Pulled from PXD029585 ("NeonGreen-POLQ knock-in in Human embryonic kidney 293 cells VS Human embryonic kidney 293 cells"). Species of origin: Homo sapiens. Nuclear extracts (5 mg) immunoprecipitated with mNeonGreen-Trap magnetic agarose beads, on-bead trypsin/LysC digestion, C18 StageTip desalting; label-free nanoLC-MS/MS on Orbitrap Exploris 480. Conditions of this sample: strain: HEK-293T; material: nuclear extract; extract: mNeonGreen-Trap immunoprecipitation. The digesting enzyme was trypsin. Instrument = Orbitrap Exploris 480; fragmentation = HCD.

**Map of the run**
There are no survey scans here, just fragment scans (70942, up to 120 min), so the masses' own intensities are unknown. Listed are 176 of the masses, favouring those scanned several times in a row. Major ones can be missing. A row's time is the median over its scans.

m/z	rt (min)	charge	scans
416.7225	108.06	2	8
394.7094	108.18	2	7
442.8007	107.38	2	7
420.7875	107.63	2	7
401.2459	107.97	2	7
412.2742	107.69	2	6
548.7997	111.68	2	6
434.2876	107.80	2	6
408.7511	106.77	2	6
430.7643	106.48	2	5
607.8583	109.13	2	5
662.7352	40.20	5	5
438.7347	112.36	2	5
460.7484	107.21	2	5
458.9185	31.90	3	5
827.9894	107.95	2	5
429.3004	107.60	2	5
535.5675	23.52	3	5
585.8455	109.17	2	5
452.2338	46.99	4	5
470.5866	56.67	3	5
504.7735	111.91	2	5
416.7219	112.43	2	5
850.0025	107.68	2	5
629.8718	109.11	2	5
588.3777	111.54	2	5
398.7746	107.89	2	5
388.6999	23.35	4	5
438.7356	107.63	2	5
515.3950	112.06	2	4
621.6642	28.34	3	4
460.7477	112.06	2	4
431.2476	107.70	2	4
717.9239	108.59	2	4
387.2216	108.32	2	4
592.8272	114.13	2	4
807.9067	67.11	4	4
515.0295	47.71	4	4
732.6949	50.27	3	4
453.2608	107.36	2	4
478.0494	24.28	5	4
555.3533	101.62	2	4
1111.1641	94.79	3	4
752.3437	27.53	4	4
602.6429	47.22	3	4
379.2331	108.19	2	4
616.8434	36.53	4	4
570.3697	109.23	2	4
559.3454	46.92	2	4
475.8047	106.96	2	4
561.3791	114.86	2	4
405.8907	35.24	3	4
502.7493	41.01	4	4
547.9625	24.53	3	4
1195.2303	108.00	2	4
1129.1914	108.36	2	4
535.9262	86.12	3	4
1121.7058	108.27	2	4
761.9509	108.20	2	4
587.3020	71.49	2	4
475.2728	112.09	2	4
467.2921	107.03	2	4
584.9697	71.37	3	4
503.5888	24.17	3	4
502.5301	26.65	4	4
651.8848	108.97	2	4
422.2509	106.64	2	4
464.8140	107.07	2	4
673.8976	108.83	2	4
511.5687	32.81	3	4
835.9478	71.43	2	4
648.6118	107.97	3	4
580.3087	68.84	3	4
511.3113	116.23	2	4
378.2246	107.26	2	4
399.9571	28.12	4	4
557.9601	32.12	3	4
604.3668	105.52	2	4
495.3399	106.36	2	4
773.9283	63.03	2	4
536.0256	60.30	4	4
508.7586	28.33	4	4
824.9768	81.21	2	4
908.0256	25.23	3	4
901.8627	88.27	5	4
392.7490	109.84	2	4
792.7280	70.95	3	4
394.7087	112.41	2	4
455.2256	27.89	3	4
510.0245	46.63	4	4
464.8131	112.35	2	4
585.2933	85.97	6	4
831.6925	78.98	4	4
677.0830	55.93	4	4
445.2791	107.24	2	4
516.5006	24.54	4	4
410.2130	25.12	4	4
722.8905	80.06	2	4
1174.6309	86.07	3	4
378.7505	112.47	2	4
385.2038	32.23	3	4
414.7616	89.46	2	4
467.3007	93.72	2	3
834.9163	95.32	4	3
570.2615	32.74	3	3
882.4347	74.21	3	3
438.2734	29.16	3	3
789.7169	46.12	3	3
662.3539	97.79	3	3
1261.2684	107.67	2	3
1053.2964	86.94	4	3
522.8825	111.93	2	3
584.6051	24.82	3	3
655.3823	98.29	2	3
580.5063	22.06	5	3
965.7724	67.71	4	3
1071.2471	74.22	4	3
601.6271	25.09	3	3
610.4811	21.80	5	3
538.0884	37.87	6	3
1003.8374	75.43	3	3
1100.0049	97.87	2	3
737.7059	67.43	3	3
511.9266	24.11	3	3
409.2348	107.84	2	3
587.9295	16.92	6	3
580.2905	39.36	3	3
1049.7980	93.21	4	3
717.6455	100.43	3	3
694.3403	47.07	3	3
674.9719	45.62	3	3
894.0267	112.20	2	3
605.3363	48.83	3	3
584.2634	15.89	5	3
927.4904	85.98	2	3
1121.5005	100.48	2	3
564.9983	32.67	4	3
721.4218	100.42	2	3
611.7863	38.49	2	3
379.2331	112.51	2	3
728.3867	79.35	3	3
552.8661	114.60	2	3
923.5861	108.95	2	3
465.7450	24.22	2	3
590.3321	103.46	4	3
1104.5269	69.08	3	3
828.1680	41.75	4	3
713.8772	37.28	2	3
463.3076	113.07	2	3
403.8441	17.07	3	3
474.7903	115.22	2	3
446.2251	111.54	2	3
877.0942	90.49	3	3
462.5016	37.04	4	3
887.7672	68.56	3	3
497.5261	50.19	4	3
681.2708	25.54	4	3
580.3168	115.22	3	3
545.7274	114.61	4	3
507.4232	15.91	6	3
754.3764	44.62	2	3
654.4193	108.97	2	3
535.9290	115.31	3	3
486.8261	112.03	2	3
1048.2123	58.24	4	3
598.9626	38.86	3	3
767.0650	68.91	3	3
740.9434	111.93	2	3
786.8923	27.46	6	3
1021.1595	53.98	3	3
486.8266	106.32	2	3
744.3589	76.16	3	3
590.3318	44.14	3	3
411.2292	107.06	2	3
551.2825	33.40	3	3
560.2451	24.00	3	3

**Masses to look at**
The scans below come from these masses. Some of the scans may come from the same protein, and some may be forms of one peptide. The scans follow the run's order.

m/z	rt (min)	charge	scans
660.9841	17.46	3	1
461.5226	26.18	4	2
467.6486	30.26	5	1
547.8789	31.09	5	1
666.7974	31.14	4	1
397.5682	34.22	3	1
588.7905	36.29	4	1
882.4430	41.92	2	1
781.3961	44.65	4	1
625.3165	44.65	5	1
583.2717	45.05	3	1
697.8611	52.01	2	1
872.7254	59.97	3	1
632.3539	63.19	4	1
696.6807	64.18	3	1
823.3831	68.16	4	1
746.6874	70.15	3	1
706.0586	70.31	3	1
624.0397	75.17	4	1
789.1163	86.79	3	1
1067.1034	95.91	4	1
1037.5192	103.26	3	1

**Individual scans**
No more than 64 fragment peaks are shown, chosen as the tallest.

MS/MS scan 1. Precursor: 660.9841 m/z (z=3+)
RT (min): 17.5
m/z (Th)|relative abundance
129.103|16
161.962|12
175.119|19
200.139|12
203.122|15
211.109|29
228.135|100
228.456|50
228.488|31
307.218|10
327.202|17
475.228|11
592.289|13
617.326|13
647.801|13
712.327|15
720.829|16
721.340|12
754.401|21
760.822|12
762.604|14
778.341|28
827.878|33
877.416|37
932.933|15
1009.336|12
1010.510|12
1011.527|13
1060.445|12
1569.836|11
Candidate sequences:
  VQVVDEEGDQQHQEGKR [99%]
Protein: Transcription factor Sp3 (SP3, Q02447)
Peak assignments:
  175.119 y1
  200.139 a2
  211.109 b2-NH3
  228.135 b2
  327.202 b3
  617.326 y5
  647.801 y11-NH3^2
  712.327 y12-NH3^2
  720.829 y12^2
  754.401 y6
  778.341 y13^2
  827.878 y14^2
  877.416 y15^2
  932.933 y16-NH3^2
  1010.510 y8

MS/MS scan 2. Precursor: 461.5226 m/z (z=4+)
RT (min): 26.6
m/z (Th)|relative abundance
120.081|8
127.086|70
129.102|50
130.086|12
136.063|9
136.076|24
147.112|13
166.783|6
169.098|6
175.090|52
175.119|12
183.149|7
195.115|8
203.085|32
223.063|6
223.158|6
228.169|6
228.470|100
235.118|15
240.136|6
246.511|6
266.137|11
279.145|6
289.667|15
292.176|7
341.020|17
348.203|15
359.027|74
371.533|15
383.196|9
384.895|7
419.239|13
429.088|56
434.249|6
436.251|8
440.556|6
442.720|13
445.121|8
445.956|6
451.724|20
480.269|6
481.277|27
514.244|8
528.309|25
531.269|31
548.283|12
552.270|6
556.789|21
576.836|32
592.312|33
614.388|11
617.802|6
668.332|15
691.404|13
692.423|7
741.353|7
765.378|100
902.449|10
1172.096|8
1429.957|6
Candidate sequences:
  KPPTGPLPPSKEPLKEK [90%]
Protein: Protein PRRC2A (PRRC2A, P48634)
Peak assignments:
  129.102 y1-H2O
  130.086 y1-NH3
  147.112 y1
  289.667 b6^2
  384.895 y10^3
  481.277 b5
  528.309 y9^2
  576.836 y10^2
  614.388 y5
  691.404 b7

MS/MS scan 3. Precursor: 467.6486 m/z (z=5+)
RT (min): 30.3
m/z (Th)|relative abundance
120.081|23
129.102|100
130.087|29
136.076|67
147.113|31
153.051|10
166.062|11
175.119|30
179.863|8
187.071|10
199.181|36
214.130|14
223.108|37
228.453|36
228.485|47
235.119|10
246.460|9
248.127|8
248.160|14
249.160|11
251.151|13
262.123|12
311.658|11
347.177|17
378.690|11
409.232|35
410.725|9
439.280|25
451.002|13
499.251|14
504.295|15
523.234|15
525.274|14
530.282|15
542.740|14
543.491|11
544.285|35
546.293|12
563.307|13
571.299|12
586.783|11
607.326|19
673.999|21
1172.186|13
Candidate sequences:
  RGGDHVALQPLRSEGGPPTPHR [90%]
Protein: Palmitoyltransferase ZDHHC8 (ZDHHC8, Q9ULC8)
Peak assignments:
  175.119 y1
  214.130 b2
  262.123 b5^2
  311.658 b6^2
  347.177 b7^2
  409.232 y3
  523.234 b5
  525.274 b15^3
  544.285 b16^3
  607.326 y5

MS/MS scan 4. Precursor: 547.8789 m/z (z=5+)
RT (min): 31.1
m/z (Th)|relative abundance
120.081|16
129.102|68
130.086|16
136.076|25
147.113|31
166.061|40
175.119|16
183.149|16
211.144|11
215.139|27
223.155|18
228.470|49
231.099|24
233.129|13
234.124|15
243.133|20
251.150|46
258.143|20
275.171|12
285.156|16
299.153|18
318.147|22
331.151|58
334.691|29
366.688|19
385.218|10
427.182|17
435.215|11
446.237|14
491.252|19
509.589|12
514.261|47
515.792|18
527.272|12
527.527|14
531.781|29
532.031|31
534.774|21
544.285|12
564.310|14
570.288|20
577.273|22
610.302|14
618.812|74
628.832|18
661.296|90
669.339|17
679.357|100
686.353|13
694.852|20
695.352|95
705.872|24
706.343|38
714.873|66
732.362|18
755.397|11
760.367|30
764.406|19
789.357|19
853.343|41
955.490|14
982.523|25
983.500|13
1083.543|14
Candidate sequences:
  QVRDQQNLPYGVTPASPSGHSQGRR [90%]
Protein: Serine/threonine-protein kinase MARK2 (MARK2, Q7KZI7)
Peak assignments:
  130.086 y3^3
  136.076 imm(Y)
  175.119 y1
  435.215 b7^2
  491.252 y9^2
  534.774 y10^2
  544.285 prec-H2O^5
  570.288 y11^2
  610.302 b5-NH3
  618.812 y12^2
  669.339 y13^2
  982.523 b8
Probably mixed in: IRDEM(+15.99)VATEQERTPLQQK [z=4] - y1 147.113, y2 275.171, b3 385.218, b4 514.261, b5 661.296, b6 760.367

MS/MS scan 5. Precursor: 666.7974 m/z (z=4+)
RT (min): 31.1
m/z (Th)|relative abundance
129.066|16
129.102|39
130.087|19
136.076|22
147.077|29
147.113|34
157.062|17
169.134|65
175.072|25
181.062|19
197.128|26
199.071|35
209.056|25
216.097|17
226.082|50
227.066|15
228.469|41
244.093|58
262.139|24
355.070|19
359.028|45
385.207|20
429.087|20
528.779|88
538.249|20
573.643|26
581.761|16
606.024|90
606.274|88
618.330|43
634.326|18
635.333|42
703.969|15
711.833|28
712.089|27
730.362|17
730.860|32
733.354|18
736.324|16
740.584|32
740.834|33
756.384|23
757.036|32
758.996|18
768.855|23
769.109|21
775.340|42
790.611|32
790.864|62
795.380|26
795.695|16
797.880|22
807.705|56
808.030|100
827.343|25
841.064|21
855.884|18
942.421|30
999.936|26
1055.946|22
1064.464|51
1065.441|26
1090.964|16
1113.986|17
Candidate sequences:
  ENPPVEDSSDEDDKRNQGNLYDK [99%]
Protein: Dolichyl-diphosphooligosaccharide--protein glycosyltransferase subunit STT3B (STT3B, Q8TCJ2)
Peak assignments:
  129.102 y1-H2O
  130.087 y1-NH3
  136.076 imm(Y)
  147.113 y1
  216.097 a2
  226.082 b2-H2O
  227.066 b2-NH3
  244.093 b2
  262.139 y2
  538.249 int PPVED
  581.761 y20^4
  606.024 y21^4
  606.274 y21^4+i
  618.330 y10^2
  634.326 y5-H2O
  733.354 y12^2
  775.340 y20^3
  797.880 y13^2
  807.705 y21^3
  942.421 y16^2
  999.936 y17^2
  1055.946 y18-NH3^2
  1064.464 y18^2
  1113.986 y19^2

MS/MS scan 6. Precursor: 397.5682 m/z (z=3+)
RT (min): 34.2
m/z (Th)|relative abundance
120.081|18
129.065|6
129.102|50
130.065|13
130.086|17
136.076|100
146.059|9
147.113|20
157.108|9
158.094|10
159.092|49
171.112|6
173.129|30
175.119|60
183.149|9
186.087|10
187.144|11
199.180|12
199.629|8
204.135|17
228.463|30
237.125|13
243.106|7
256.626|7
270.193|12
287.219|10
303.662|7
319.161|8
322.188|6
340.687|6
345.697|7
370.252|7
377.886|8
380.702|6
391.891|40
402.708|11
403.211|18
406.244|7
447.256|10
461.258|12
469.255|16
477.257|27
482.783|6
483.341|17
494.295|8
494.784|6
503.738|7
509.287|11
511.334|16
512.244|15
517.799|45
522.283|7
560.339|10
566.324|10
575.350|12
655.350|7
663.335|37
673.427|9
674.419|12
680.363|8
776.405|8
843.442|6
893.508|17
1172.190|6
Candidate sequences:
  RLQIWYRR [99%]
Protein: NADH dehydrogenase [ubiquinone] iron-sulfur protein 7, mitochondrial (NDUFS7, O75251)
Peak assignments:
  136.076 imm(Y)
  157.108 y1-H2O
  158.094 y1-NH3
  159.092 imm(W)
  175.119 y1
  199.629 b3^2
  270.193 b2
  340.687 y4^2
  370.252 a3
  391.891 prec-NH3^3
  461.258 y6^2
  477.257 y3-NH3
  483.341 a4
  509.287 y7-NH3^2
  511.334 b4
  517.799 y7^2
  663.335 y4-NH3
  680.363 y4
Probably mixed in: IGQGYLIKDGK [z=3] - y1 147.113, b2 171.112, y2 204.135, y3 319.161, y4 447.256, y5 560.339, y6 673.427, y8 893.508

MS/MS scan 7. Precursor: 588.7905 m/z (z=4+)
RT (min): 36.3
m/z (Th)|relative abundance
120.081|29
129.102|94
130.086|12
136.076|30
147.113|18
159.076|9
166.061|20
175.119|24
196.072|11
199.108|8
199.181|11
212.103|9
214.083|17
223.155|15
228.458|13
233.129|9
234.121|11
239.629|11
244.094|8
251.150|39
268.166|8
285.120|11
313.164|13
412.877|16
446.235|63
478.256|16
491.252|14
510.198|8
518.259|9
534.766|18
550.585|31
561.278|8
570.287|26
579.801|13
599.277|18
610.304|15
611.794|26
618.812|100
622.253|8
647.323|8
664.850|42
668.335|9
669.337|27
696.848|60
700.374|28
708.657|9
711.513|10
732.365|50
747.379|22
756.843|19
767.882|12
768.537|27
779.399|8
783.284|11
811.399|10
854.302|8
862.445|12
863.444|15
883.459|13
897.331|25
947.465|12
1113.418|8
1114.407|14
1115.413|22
Relative to scan 4, this peptide measures about 383.23 Da lighter. The peaks in common include scan 4's y1, y3^3, y9^2, y10^2, y11^2, y12^2 and y13^2.
Candidate sequences:
  DQQNLPYGVTPASPSGHSQGRR [90%]
Protein: Serine/threonine-protein kinase MARK2 (MARK2, Q7KZI7)
Peak assignments:
  130.086 y3^3
  136.076 imm(Y)
  175.119 y1
  244.094 b2
  412.877 y12^3
  491.252 y9^2
  518.259 int PYGVT
  534.766 y10^2
  561.278 y11-H2O^2
  570.287 y11^2
  599.277 b5
  610.304 y12-NH3^2
  618.812 y12^2
  669.337 y13^2
  747.379 y15^2
  779.399 y7-H2O

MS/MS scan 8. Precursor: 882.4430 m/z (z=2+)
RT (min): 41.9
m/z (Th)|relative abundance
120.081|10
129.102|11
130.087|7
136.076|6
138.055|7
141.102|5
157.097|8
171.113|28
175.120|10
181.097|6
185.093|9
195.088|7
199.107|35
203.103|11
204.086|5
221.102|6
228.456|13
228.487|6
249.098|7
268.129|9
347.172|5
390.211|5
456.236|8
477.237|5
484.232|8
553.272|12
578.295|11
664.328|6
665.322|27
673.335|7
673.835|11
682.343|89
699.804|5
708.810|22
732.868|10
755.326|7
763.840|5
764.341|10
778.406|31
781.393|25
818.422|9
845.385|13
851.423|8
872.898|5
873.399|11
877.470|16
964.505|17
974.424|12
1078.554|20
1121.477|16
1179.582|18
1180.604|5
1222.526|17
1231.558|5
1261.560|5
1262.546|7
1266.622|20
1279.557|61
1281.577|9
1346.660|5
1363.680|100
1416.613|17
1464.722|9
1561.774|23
Candidate sequences:
  TTPTPSTNSVLSTSTNR [99%]
Protein: Serine/threonine-protein kinase MARK2 (MARK2, Q7KZI7)
Peak assignments:
  171.113 int TP-CO
  175.120 y1
  181.097 int TP-H2O
  185.093 b2-H2O
  199.107 int TP
  203.103 b2
  390.211 y3
  477.237 y4
  578.295 y5
  665.322 y6
  673.335 y13-H2O^2
  673.835 y13-NH3^2
  682.343 y13^2
  732.868 y14^2
  778.406 y7
  781.393 y15^2
  877.470 y8
  964.505 y9
  1078.554 y10
  1179.582 y11
  1266.622 y12
  1346.660 y13-NH3
  1363.680 y13
  1464.722 y14
  1561.774 y15
Probably mixed in: FAQHGTFEYEYSQR [z=2] - b3 347.172, b4 484.232, y4 553.272, y7 974.424, y10 1279.557, y11 1416.613

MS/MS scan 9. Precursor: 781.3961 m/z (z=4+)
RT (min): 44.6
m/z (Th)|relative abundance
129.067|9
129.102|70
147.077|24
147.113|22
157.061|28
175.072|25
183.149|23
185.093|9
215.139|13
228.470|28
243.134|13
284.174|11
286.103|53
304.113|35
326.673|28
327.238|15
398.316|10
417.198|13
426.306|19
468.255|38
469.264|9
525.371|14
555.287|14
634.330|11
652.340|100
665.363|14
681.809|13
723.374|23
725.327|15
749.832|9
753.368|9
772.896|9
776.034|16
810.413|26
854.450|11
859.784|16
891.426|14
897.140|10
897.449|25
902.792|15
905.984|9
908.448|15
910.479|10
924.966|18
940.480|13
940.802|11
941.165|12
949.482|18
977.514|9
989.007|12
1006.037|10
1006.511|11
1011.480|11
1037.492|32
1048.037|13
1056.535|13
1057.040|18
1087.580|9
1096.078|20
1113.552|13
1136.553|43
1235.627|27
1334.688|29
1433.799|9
Candidate sequences:
  SSELEGDTITLKPRPSADLTNSSAPSPSHK [99%]
Protein: Serine/threonine-protein kinase MARK2 (MARK2, Q7KZI7)
Peak assignments:
  129.102 y1-H2O
  147.077 a2
  147.113 y1
  157.061 b2-H2O
  175.072 b2
  185.093 int PS
  215.139 int TI
  243.134 int EL
  284.174 y2
  286.103 b3-H2O
  304.113 b3
  326.673 y6^2
  417.198 b4
  468.255 y4
  555.287 y5
  634.330 y6-H2O
  652.340 y6
  723.374 y7
  810.413 y8
  859.784 y25^3
  897.449 y9
  902.792 y26^3
  924.966 y18^2
  940.480 y27^3
  949.482 b18^2
  989.007 y19^2
  1006.037 b19^2
  1011.480 y10
  1048.037 b20-NH3^2
  1056.535 b20^2
  1057.040 b20^2+i
  1087.580 y21-NH3^2
  1096.078 y21^2
  1113.552 b21^2

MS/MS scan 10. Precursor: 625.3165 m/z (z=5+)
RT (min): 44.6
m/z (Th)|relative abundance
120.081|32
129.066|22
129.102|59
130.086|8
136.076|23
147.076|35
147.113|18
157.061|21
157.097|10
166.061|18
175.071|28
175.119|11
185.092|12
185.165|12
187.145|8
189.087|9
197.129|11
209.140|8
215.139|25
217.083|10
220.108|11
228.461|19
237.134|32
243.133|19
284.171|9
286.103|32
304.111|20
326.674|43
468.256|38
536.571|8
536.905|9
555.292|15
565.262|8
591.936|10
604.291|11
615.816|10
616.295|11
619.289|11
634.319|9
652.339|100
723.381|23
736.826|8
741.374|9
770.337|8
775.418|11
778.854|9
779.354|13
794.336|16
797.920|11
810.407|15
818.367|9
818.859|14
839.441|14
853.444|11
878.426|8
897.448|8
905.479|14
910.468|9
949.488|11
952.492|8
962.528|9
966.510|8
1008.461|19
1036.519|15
Same neutral mass as scan 9, in a different charge state and at about the same time. Shared peaks include that scan's y2, y4, y5, y6, y6^2, y7, y8 and y9.
Candidate sequences:
  SSELEGDTITLKPRPSADLTNSSAPSPSHK [90%]
Protein: Serine/threonine-protein kinase MARK2 (MARK2, Q7KZI7)
Peak assignments:
  129.102 y1-H2O
  130.086 y1-NH3
  147.076 a2
  147.113 y1
  157.061 b2-H2O
  175.071 b2
  284.171 y2
  286.103 b3-H2O
  304.111 b3
  326.674 y6^2
  468.256 y4
  555.292 y5
  634.319 y6-H2O
  652.339 y6
  723.381 y7
  810.407 y8
  897.448 y9
  949.488 b18^2

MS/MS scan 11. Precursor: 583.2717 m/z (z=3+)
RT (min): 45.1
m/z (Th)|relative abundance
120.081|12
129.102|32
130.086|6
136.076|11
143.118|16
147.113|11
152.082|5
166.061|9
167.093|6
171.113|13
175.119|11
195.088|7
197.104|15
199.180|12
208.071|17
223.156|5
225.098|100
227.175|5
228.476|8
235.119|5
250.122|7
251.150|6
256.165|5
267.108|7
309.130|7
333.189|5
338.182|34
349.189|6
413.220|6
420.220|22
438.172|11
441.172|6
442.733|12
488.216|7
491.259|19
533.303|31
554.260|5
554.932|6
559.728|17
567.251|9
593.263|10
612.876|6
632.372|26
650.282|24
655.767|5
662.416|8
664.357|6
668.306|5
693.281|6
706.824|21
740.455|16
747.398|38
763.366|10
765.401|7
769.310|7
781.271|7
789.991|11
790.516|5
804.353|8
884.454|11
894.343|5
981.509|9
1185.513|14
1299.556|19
Candidate sequences:
  SSEHINEGETAMLVCK [90%]
Protein: Basigin (BSG, P35613)
Peak assignments:
  129.102 y1-H2O
  130.086 y1-NH3
  147.113 y1
  250.122 y2
  349.189 y3
  441.172 b4
  554.260 b5
  650.282 b6-H2O
  664.357 y6
  668.306 b6
  747.398 y7-H2O
  765.401 y7

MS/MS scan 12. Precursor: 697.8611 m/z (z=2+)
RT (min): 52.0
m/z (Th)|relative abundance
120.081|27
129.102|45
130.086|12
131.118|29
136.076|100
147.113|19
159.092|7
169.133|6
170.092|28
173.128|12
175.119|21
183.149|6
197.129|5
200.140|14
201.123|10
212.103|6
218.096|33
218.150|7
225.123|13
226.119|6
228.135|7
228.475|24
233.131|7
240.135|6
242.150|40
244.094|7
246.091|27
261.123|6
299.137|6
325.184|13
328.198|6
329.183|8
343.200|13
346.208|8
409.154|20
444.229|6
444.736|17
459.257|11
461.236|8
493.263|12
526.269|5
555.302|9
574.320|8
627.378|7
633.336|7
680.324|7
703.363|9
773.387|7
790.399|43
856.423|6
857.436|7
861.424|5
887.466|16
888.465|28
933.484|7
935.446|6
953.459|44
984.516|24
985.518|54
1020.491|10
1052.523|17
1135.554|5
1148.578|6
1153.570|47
Candidate sequences:
  LQTVYSELDQAK [99%]
Protein: E3 ubiquitin-protein ligase TRAIP (TRAIP, Q9BWF2)
Peak assignments:
  129.102 y1-H2O
  130.086 y1-NH3
  136.076 imm(Y)
  147.113 y1
  200.140 y2-H2O
  201.123 y2-NH3
  218.150 y2
  225.123 b2-NH3
  242.150 b2
  244.094 int DQ
  325.184 b3-H2O
  328.198 y3-H2O
  329.183 y3-NH3
  343.200 b3
  346.208 y3
  461.236 y4
  574.320 y5
  703.363 y6
  790.399 y7
  935.446 y8-H2O
  953.459 y8
  1052.523 y9
  1135.554 y10-H2O
  1153.570 y10

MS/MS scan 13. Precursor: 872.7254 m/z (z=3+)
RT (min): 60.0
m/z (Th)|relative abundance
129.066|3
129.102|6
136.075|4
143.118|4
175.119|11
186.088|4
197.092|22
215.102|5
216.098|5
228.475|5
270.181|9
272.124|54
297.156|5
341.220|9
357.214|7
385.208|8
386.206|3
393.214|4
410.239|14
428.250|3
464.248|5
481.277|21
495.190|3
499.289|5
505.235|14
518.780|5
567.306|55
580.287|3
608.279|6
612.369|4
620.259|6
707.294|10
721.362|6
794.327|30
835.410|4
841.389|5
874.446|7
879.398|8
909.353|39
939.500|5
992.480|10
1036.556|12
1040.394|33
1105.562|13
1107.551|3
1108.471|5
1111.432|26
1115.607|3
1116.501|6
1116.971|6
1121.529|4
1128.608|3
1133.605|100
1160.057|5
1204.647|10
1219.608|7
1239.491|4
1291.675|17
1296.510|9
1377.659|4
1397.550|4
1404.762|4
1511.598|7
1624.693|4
Candidate sequences:
  (+42.01)-TAGINADGHLINTGQAMDSSDNSER [99%]
Protein: Transcription factor Sp3 (SP3, Q02447)
Peak assignments:
  129.066 int AG
  175.119 y1
  186.088 int NA
  197.092 b2-H2O
  215.102 b2
  216.098 int NT
  272.124 b3
  357.214 a4
  385.208 b4
  505.235 y4
  620.259 y5
  707.294 y6
  794.327 y7
  879.398 b9
  909.353 y8
  992.480 b10
  1040.394 y9
  1105.562 b11
  1111.432 y10
  1219.608 b12
  1239.491 y11
  1296.510 y12
  1377.659 b14
  1397.550 y13
  1511.598 y14
  1624.693 y15
Probably mixed in: GVLALSAPPGPATAGAAAPR [z=2] - b3 270.181, b4 341.220, b7 612.369, y11 939.500, y12 1036.556, y13 1133.605, y14 1204.647, y15 1291.675, y16 1404.762

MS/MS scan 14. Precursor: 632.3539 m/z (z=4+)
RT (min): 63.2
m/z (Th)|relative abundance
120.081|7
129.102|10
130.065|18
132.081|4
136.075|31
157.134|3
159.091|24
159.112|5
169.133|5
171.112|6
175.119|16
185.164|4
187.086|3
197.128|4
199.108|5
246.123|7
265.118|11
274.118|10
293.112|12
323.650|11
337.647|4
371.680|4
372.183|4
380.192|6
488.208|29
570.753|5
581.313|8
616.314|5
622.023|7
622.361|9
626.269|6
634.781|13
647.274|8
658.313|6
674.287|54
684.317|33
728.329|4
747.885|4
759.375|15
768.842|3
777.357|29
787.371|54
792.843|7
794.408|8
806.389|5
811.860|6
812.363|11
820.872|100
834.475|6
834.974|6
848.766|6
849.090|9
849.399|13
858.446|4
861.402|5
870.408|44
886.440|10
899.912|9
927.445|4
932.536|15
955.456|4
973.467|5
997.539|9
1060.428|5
Candidate sequences:
  YEIASVPVSLQTLKPVTDRANPK [60%]
Protein: WD repeat-containing protein WRAP73 (WRAP73, Q9P2S5), if the peptide is right
Peak assignments:
  129.102 y1-H2O
  136.075 imm(Y)
  265.118 a2
  293.112 b2
  622.023 y17^3
  622.361 y17^3+i
  834.475 y15^2
  834.974 y15^2+i
  932.536 y17^2
  997.539 y9

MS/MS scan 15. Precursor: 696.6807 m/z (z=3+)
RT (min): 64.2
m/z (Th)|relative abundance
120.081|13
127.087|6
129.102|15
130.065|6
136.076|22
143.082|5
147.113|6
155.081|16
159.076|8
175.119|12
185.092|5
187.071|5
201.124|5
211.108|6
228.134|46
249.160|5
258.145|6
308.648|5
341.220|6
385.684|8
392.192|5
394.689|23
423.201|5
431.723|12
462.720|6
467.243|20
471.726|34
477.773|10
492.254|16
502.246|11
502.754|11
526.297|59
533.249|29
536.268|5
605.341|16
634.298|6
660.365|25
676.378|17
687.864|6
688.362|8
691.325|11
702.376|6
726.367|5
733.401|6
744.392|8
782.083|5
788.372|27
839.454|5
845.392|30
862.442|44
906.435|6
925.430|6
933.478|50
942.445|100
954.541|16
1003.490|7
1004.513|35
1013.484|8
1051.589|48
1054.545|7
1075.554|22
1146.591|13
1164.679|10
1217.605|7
Candidate sequences:
  (+42.01)-AALGHLAGEAAAAPGPGTPCASR [99%]
Protein: UPF0488 protein C8orf33 (C8orf33, Q9H7E9)
Peak assignments:
  127.087 int PG-CO
  143.082 int AA
  155.081 int PG
  159.076 int GT
  175.119 y1
  185.092 b2
  187.071 int GE
  308.648 y6-H2O^2
  385.684 y8-H2O^2
  394.689 y8^2
  423.201 y9^2
  431.723 b9^2
  462.720 y10-H2O^2
  467.243 b10^2
  471.726 y10^2
  492.254 b5
  533.249 y5
  605.341 b6
  634.298 y6
  676.378 b7
  691.325 y7
  733.401 b8
  788.372 y8
  845.392 y9
  862.442 b9
  933.478 b10
  942.445 y10
  1004.513 b11
  1013.484 y11
  1075.554 b12
  1146.591 b13
Probably mixed in: VQLPPEIQLAQR [z=2] - b2 228.134, b3 341.220, y8 954.541, y9 1051.589, y10 1164.679

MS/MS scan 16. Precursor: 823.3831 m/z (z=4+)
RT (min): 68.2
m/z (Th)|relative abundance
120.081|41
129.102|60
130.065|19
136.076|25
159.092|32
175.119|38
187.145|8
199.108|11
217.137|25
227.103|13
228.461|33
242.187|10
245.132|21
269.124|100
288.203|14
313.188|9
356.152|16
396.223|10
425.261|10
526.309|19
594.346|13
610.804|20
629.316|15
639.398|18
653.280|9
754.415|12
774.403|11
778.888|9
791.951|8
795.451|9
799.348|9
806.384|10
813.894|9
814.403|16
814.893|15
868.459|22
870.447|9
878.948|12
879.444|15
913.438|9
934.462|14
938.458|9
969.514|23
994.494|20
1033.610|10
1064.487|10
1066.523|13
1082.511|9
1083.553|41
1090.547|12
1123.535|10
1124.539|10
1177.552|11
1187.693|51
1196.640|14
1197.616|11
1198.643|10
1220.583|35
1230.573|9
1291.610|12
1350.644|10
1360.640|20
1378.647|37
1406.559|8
Candidate sequences:
  IKEEEPDPEEWQLSGDSTLNTNDLTHLR, carrying an aluminium ion in place of three protons (+23.958 Da) at an undetermined site [90%]
Protein: Transcription factor Sp3 (SP3, Q02447)
Peak assignments:
  159.092 imm(W)
  175.119 y1
  242.187 b2
  288.203 y2
  425.261 y3
  526.309 y4
  629.316 b5
  639.398 y5
  754.415 y6
  778.888 y14^2
  813.894 y15-NH3^2
  814.403 y15-NH3^2+i
  868.459 y7
  870.447 y16-NH3^2
  878.948 y16^2
  879.444 y16^2+i
  934.462 y17-NH3^2
  938.458 b8
  969.514 y8
  1066.523 y9-NH3
  1083.553 y9
  1196.640 y10
  1406.559 b11

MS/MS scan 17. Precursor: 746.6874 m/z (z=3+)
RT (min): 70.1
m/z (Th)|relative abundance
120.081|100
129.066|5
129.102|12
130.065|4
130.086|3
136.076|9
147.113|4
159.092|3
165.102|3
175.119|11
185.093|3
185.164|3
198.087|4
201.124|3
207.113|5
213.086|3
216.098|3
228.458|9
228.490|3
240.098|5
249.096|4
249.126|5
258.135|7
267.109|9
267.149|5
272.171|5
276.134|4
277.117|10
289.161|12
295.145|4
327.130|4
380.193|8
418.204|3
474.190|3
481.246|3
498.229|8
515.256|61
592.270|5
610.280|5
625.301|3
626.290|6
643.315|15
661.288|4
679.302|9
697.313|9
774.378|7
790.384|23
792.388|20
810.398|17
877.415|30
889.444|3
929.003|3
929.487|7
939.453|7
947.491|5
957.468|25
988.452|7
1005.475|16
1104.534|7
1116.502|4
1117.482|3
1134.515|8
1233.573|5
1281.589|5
Candidate sequences:
  EHLTESLFFEQSFQPENR [99%]
Protein: Motile sperm domain-containing protein 1 (MOSPD1, Q9UJG1)
Peak assignments:
  120.081 imm(F)
  175.119 y1
  198.087 int QS-H2O
  201.124 int SL
  216.098 int QS
  249.096 b2-H2O
  249.126 y4-H2O^2
  258.135 y4^2
  267.109 b2
  267.149 int FF-CO
  276.134 int FQ
  277.117 int FE
  289.161 y2
  295.145 int FF
  380.193 b3
  418.204 y3
  481.246 b4
  498.229 y4-NH3
  515.256 y4
  592.270 b5-H2O
  610.280 b5
  625.301 y5-H2O
  626.290 y5-NH3
  643.315 y5
  679.302 b6-H2O
  697.313 b6
  790.384 y6
  792.388 b7-H2O
  810.398 b7
  877.415 y7
  939.453 b8-H2O
  957.468 b8
  988.452 y8-NH3
  1005.475 y8
  1104.534 b9
  1116.502 y9-H2O
  1117.482 y9-NH3
  1134.515 y9
  1233.573 b10
  1281.589 y10

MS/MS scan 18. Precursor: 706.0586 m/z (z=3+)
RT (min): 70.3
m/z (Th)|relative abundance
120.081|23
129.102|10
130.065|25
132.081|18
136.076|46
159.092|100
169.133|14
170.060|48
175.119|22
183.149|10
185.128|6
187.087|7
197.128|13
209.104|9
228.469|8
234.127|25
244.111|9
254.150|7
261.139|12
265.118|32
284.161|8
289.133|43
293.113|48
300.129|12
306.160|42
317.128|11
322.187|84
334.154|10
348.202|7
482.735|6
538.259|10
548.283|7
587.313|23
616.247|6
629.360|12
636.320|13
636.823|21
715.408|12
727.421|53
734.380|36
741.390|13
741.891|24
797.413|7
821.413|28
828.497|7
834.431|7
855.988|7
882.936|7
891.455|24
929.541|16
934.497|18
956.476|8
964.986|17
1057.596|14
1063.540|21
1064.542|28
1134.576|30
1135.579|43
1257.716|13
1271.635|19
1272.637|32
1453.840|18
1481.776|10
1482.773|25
Candidate sequences:
  YEIASVPVSLQTLKPVTDR [99%]
Protein: WD repeat-containing protein WRAP73 (WRAP73, Q9P2S5)
Peak assignments:
  136.076 imm(Y)
  175.119 y1
  265.118 a2
  284.161 int SVP
  293.113 b2
  587.313 y5
  629.360 y11^2
  715.408 y6
  727.421 y13^2
  828.497 y7
  855.988 y16^2
  929.541 y8
  1057.596 y9
  1257.716 y11
  1453.840 y13

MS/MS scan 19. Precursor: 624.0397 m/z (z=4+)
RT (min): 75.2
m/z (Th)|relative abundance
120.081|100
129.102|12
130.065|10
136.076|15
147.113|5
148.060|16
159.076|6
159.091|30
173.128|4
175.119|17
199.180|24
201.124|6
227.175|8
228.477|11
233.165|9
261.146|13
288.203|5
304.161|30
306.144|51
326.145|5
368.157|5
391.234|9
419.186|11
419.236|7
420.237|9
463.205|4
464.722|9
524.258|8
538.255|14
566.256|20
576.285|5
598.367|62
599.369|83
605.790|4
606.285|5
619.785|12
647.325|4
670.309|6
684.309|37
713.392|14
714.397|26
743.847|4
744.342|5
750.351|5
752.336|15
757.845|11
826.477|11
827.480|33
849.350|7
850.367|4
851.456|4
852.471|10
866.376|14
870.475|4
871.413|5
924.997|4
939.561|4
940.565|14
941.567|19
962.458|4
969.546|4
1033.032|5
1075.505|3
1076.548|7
Candidate sequences:
  STHHLASHGFYEFLNWFDER [99%]
Protein: Dolichyl-diphosphooligosaccharide--protein glycosyltransferase subunit STT3B (STT3B, Q8TCJ2)
Peak assignments:
  120.081 imm(F)
  136.076 imm(Y)
  159.076 int AS
  159.091 imm(W)
  175.119 y1
  304.161 y2
  326.145 b3
  368.157 y5-NH3^2
  419.186 y3
  463.205 b4
  464.722 b9^2
  538.255 b10^2
  566.256 y4
  576.285 b5
  619.785 b11^2
  647.325 b6
  684.309 b12^2
  752.336 y5
  757.845 b13^2
  849.350 y6-NH3
  866.376 y6
  871.413 b8
  1075.505 b10

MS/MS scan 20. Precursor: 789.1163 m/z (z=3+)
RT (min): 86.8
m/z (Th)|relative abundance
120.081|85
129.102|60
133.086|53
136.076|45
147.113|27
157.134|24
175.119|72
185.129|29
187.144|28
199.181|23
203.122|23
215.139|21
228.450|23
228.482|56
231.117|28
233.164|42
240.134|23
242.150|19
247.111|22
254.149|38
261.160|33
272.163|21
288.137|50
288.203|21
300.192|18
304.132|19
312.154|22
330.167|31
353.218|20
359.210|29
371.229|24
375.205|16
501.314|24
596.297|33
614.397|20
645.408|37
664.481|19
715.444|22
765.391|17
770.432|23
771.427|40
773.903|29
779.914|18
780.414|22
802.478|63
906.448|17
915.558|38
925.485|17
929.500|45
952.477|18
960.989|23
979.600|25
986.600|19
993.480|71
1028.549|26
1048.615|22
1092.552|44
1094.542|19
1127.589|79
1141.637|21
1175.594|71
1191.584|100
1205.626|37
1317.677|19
Candidate sequences:
  KPLVIIAEDVDGEALSTLVLNR [90%]
Protein: 60 kDa heat shock protein, mitochondrial (HSPD1, P10809)
Peak assignments:
  175.119 y1
  501.314 y4
  614.397 y5
  664.481 b6
  715.444 y6
  802.478 y7
  915.558 y8
  986.600 y9

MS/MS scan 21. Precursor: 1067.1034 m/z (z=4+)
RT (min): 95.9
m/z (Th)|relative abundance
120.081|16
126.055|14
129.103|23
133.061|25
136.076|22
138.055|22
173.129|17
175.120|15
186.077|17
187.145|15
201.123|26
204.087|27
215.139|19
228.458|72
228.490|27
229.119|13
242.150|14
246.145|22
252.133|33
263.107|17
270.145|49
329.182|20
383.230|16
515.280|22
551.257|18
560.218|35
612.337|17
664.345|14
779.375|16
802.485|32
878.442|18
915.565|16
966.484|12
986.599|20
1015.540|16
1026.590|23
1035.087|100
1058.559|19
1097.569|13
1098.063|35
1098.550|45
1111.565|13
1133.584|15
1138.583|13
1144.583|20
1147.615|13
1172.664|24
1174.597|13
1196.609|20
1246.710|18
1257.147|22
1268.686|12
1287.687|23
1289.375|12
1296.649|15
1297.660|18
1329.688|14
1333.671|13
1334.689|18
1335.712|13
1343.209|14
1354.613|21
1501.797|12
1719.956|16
Relative to scan 20, the neutral mass is about 1900.06 Da heavier. Recurring here: scan 20's y1, y7, y8 and y9.
Candidate sequences:
  ISSIQSIVPALEIANAHRKPLVIIAEDVDGEALSTLVLNR [60%]
Protein: 60 kDa heat shock protein, mitochondrial (HSPD1, P10809), if the peptide is right
Peak assignments:
  173.129 a2
  175.120 y1
  201.123 b2
  270.145 b3-H2O
  383.230 b4-H2O
  802.485 y7
  915.565 y8
  986.599 y9
  1172.664 y11
  1287.687 y12
  1501.797 y14

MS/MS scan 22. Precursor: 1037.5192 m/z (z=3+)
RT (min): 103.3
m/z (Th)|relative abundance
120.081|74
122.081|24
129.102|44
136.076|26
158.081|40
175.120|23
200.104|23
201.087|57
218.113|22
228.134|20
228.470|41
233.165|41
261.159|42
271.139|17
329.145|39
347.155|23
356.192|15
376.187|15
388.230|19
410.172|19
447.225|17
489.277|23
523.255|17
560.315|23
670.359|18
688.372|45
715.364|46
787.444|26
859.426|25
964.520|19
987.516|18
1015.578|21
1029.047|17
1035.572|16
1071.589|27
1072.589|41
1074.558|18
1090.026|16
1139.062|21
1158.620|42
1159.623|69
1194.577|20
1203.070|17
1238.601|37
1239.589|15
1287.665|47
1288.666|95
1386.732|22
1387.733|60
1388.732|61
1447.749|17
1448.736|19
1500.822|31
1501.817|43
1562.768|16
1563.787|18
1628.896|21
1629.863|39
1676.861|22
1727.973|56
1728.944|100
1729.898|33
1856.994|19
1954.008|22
Candidate sequences:
  LFFDLAQEEENVLDAEFLKNELDNVR [90%]
Protein: E3 ubiquitin-protein ligase TRAIP (TRAIP, Q9BWF2)
Peak assignments:
  120.081 imm(F)
  175.120 y1
  233.165 a2
  261.159 b2
  388.230 y3
  523.255 b4
  715.364 y12-H2O^2
  859.426 y7
  987.516 y8
  1239.589 b21-NH3^2
  1447.749 y12
  1562.768 y13

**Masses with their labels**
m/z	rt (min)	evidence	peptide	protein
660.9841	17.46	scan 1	VQVVDEEGDQQHQEGKR	SP3
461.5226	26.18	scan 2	KPPTGPLPPSKEPLKEK	PRRC2A
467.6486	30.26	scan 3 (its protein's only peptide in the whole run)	RGGDHVALQPLRSEGGPPTPHR	ZDHHC8 (rests on one peptide)
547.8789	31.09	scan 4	QVRDQQNLPYGVTPASPSGHSQGRR	MARK2
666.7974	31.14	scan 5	ENPPVEDSSDEDDKRNQGNLYDK	STT3B
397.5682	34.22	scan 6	RLQIWYRR	NDUFS7
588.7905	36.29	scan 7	DQQNLPYGVTPASPSGHSQGRR	MARK2
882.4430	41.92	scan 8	TTPTPSTNSVLSTSTNR	MARK2
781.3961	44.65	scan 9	SSELEGDTITLKPRPSADLTNSSAPSPSHK	MARK2
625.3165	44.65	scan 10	SSELEGDTITLKPRPSADLTNSSAPSPSHK	MARK2
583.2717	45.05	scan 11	SSEHINEGETAMLVCK	BSG
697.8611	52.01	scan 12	LQTVYSELDQAK	TRAIP
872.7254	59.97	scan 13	(+42.01)-TAGINADGHLINTGQAMDSSDNSER	SP3
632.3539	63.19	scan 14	YEIASVPVSLQTLKPVTDRANPK (uncertain)	WRAP73, if the peptide is right
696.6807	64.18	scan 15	(+42.01)-AALGHLAGEAAAAPGPGTPCASR	C8orf33
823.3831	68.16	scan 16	IKEEEPDPEEWQLSGDSTLNTNDLTHLR + an aluminium ion in place of three protons (+23.958 Da) (site open)	SP3
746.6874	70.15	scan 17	EHLTESLFFEQSFQPENR	MOSPD1
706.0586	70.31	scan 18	YEIASVPVSLQTLKPVTDR	WRAP73
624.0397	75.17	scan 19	STHHLASHGFYEFLNWFDER	STT3B
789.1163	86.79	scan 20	KPLVIIAEDVDGEALSTLVLNR	HSPD1
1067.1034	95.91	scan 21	ISSIQSIVPALEIANAHRKPLVIIAEDVDGEALSTLVLNR (uncertain)	HSPD1, if the peptide is right
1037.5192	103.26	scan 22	LFFDLAQEEENVLDAEFLKNELDNVR	TRAIP

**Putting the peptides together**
- Scans 1, 13 and 16: 3 peptides of Transcription factor Sp3 (SP3, Q02447). These scans cover residues 287-311 and 550-594 of its 781 residues.
- Scans 4, 7, 8, 9 and 10: 4 peptides of Serine/threonine-protein kinase MARK2 (MARK2, Q7KZI7). These scans cover residues 365-394, 466-482 and 604-628 of its 788 residues.
- Scans 5 and 19: 2 peptides of Dolichyl-diphosphooligosaccharide--protein glycosyltransferase subunit STT3B (STT3B, Q8TCJ2). These scans cover residues 110-129 and 491-513 of its 826 residues.
- Scans 12 and 22: 2 peptides of E3 ubiquitin-protein ligase TRAIP (TRAIP, Q9BWF2). These scans cover residues 62-87 and 236-247 of its 469 residues.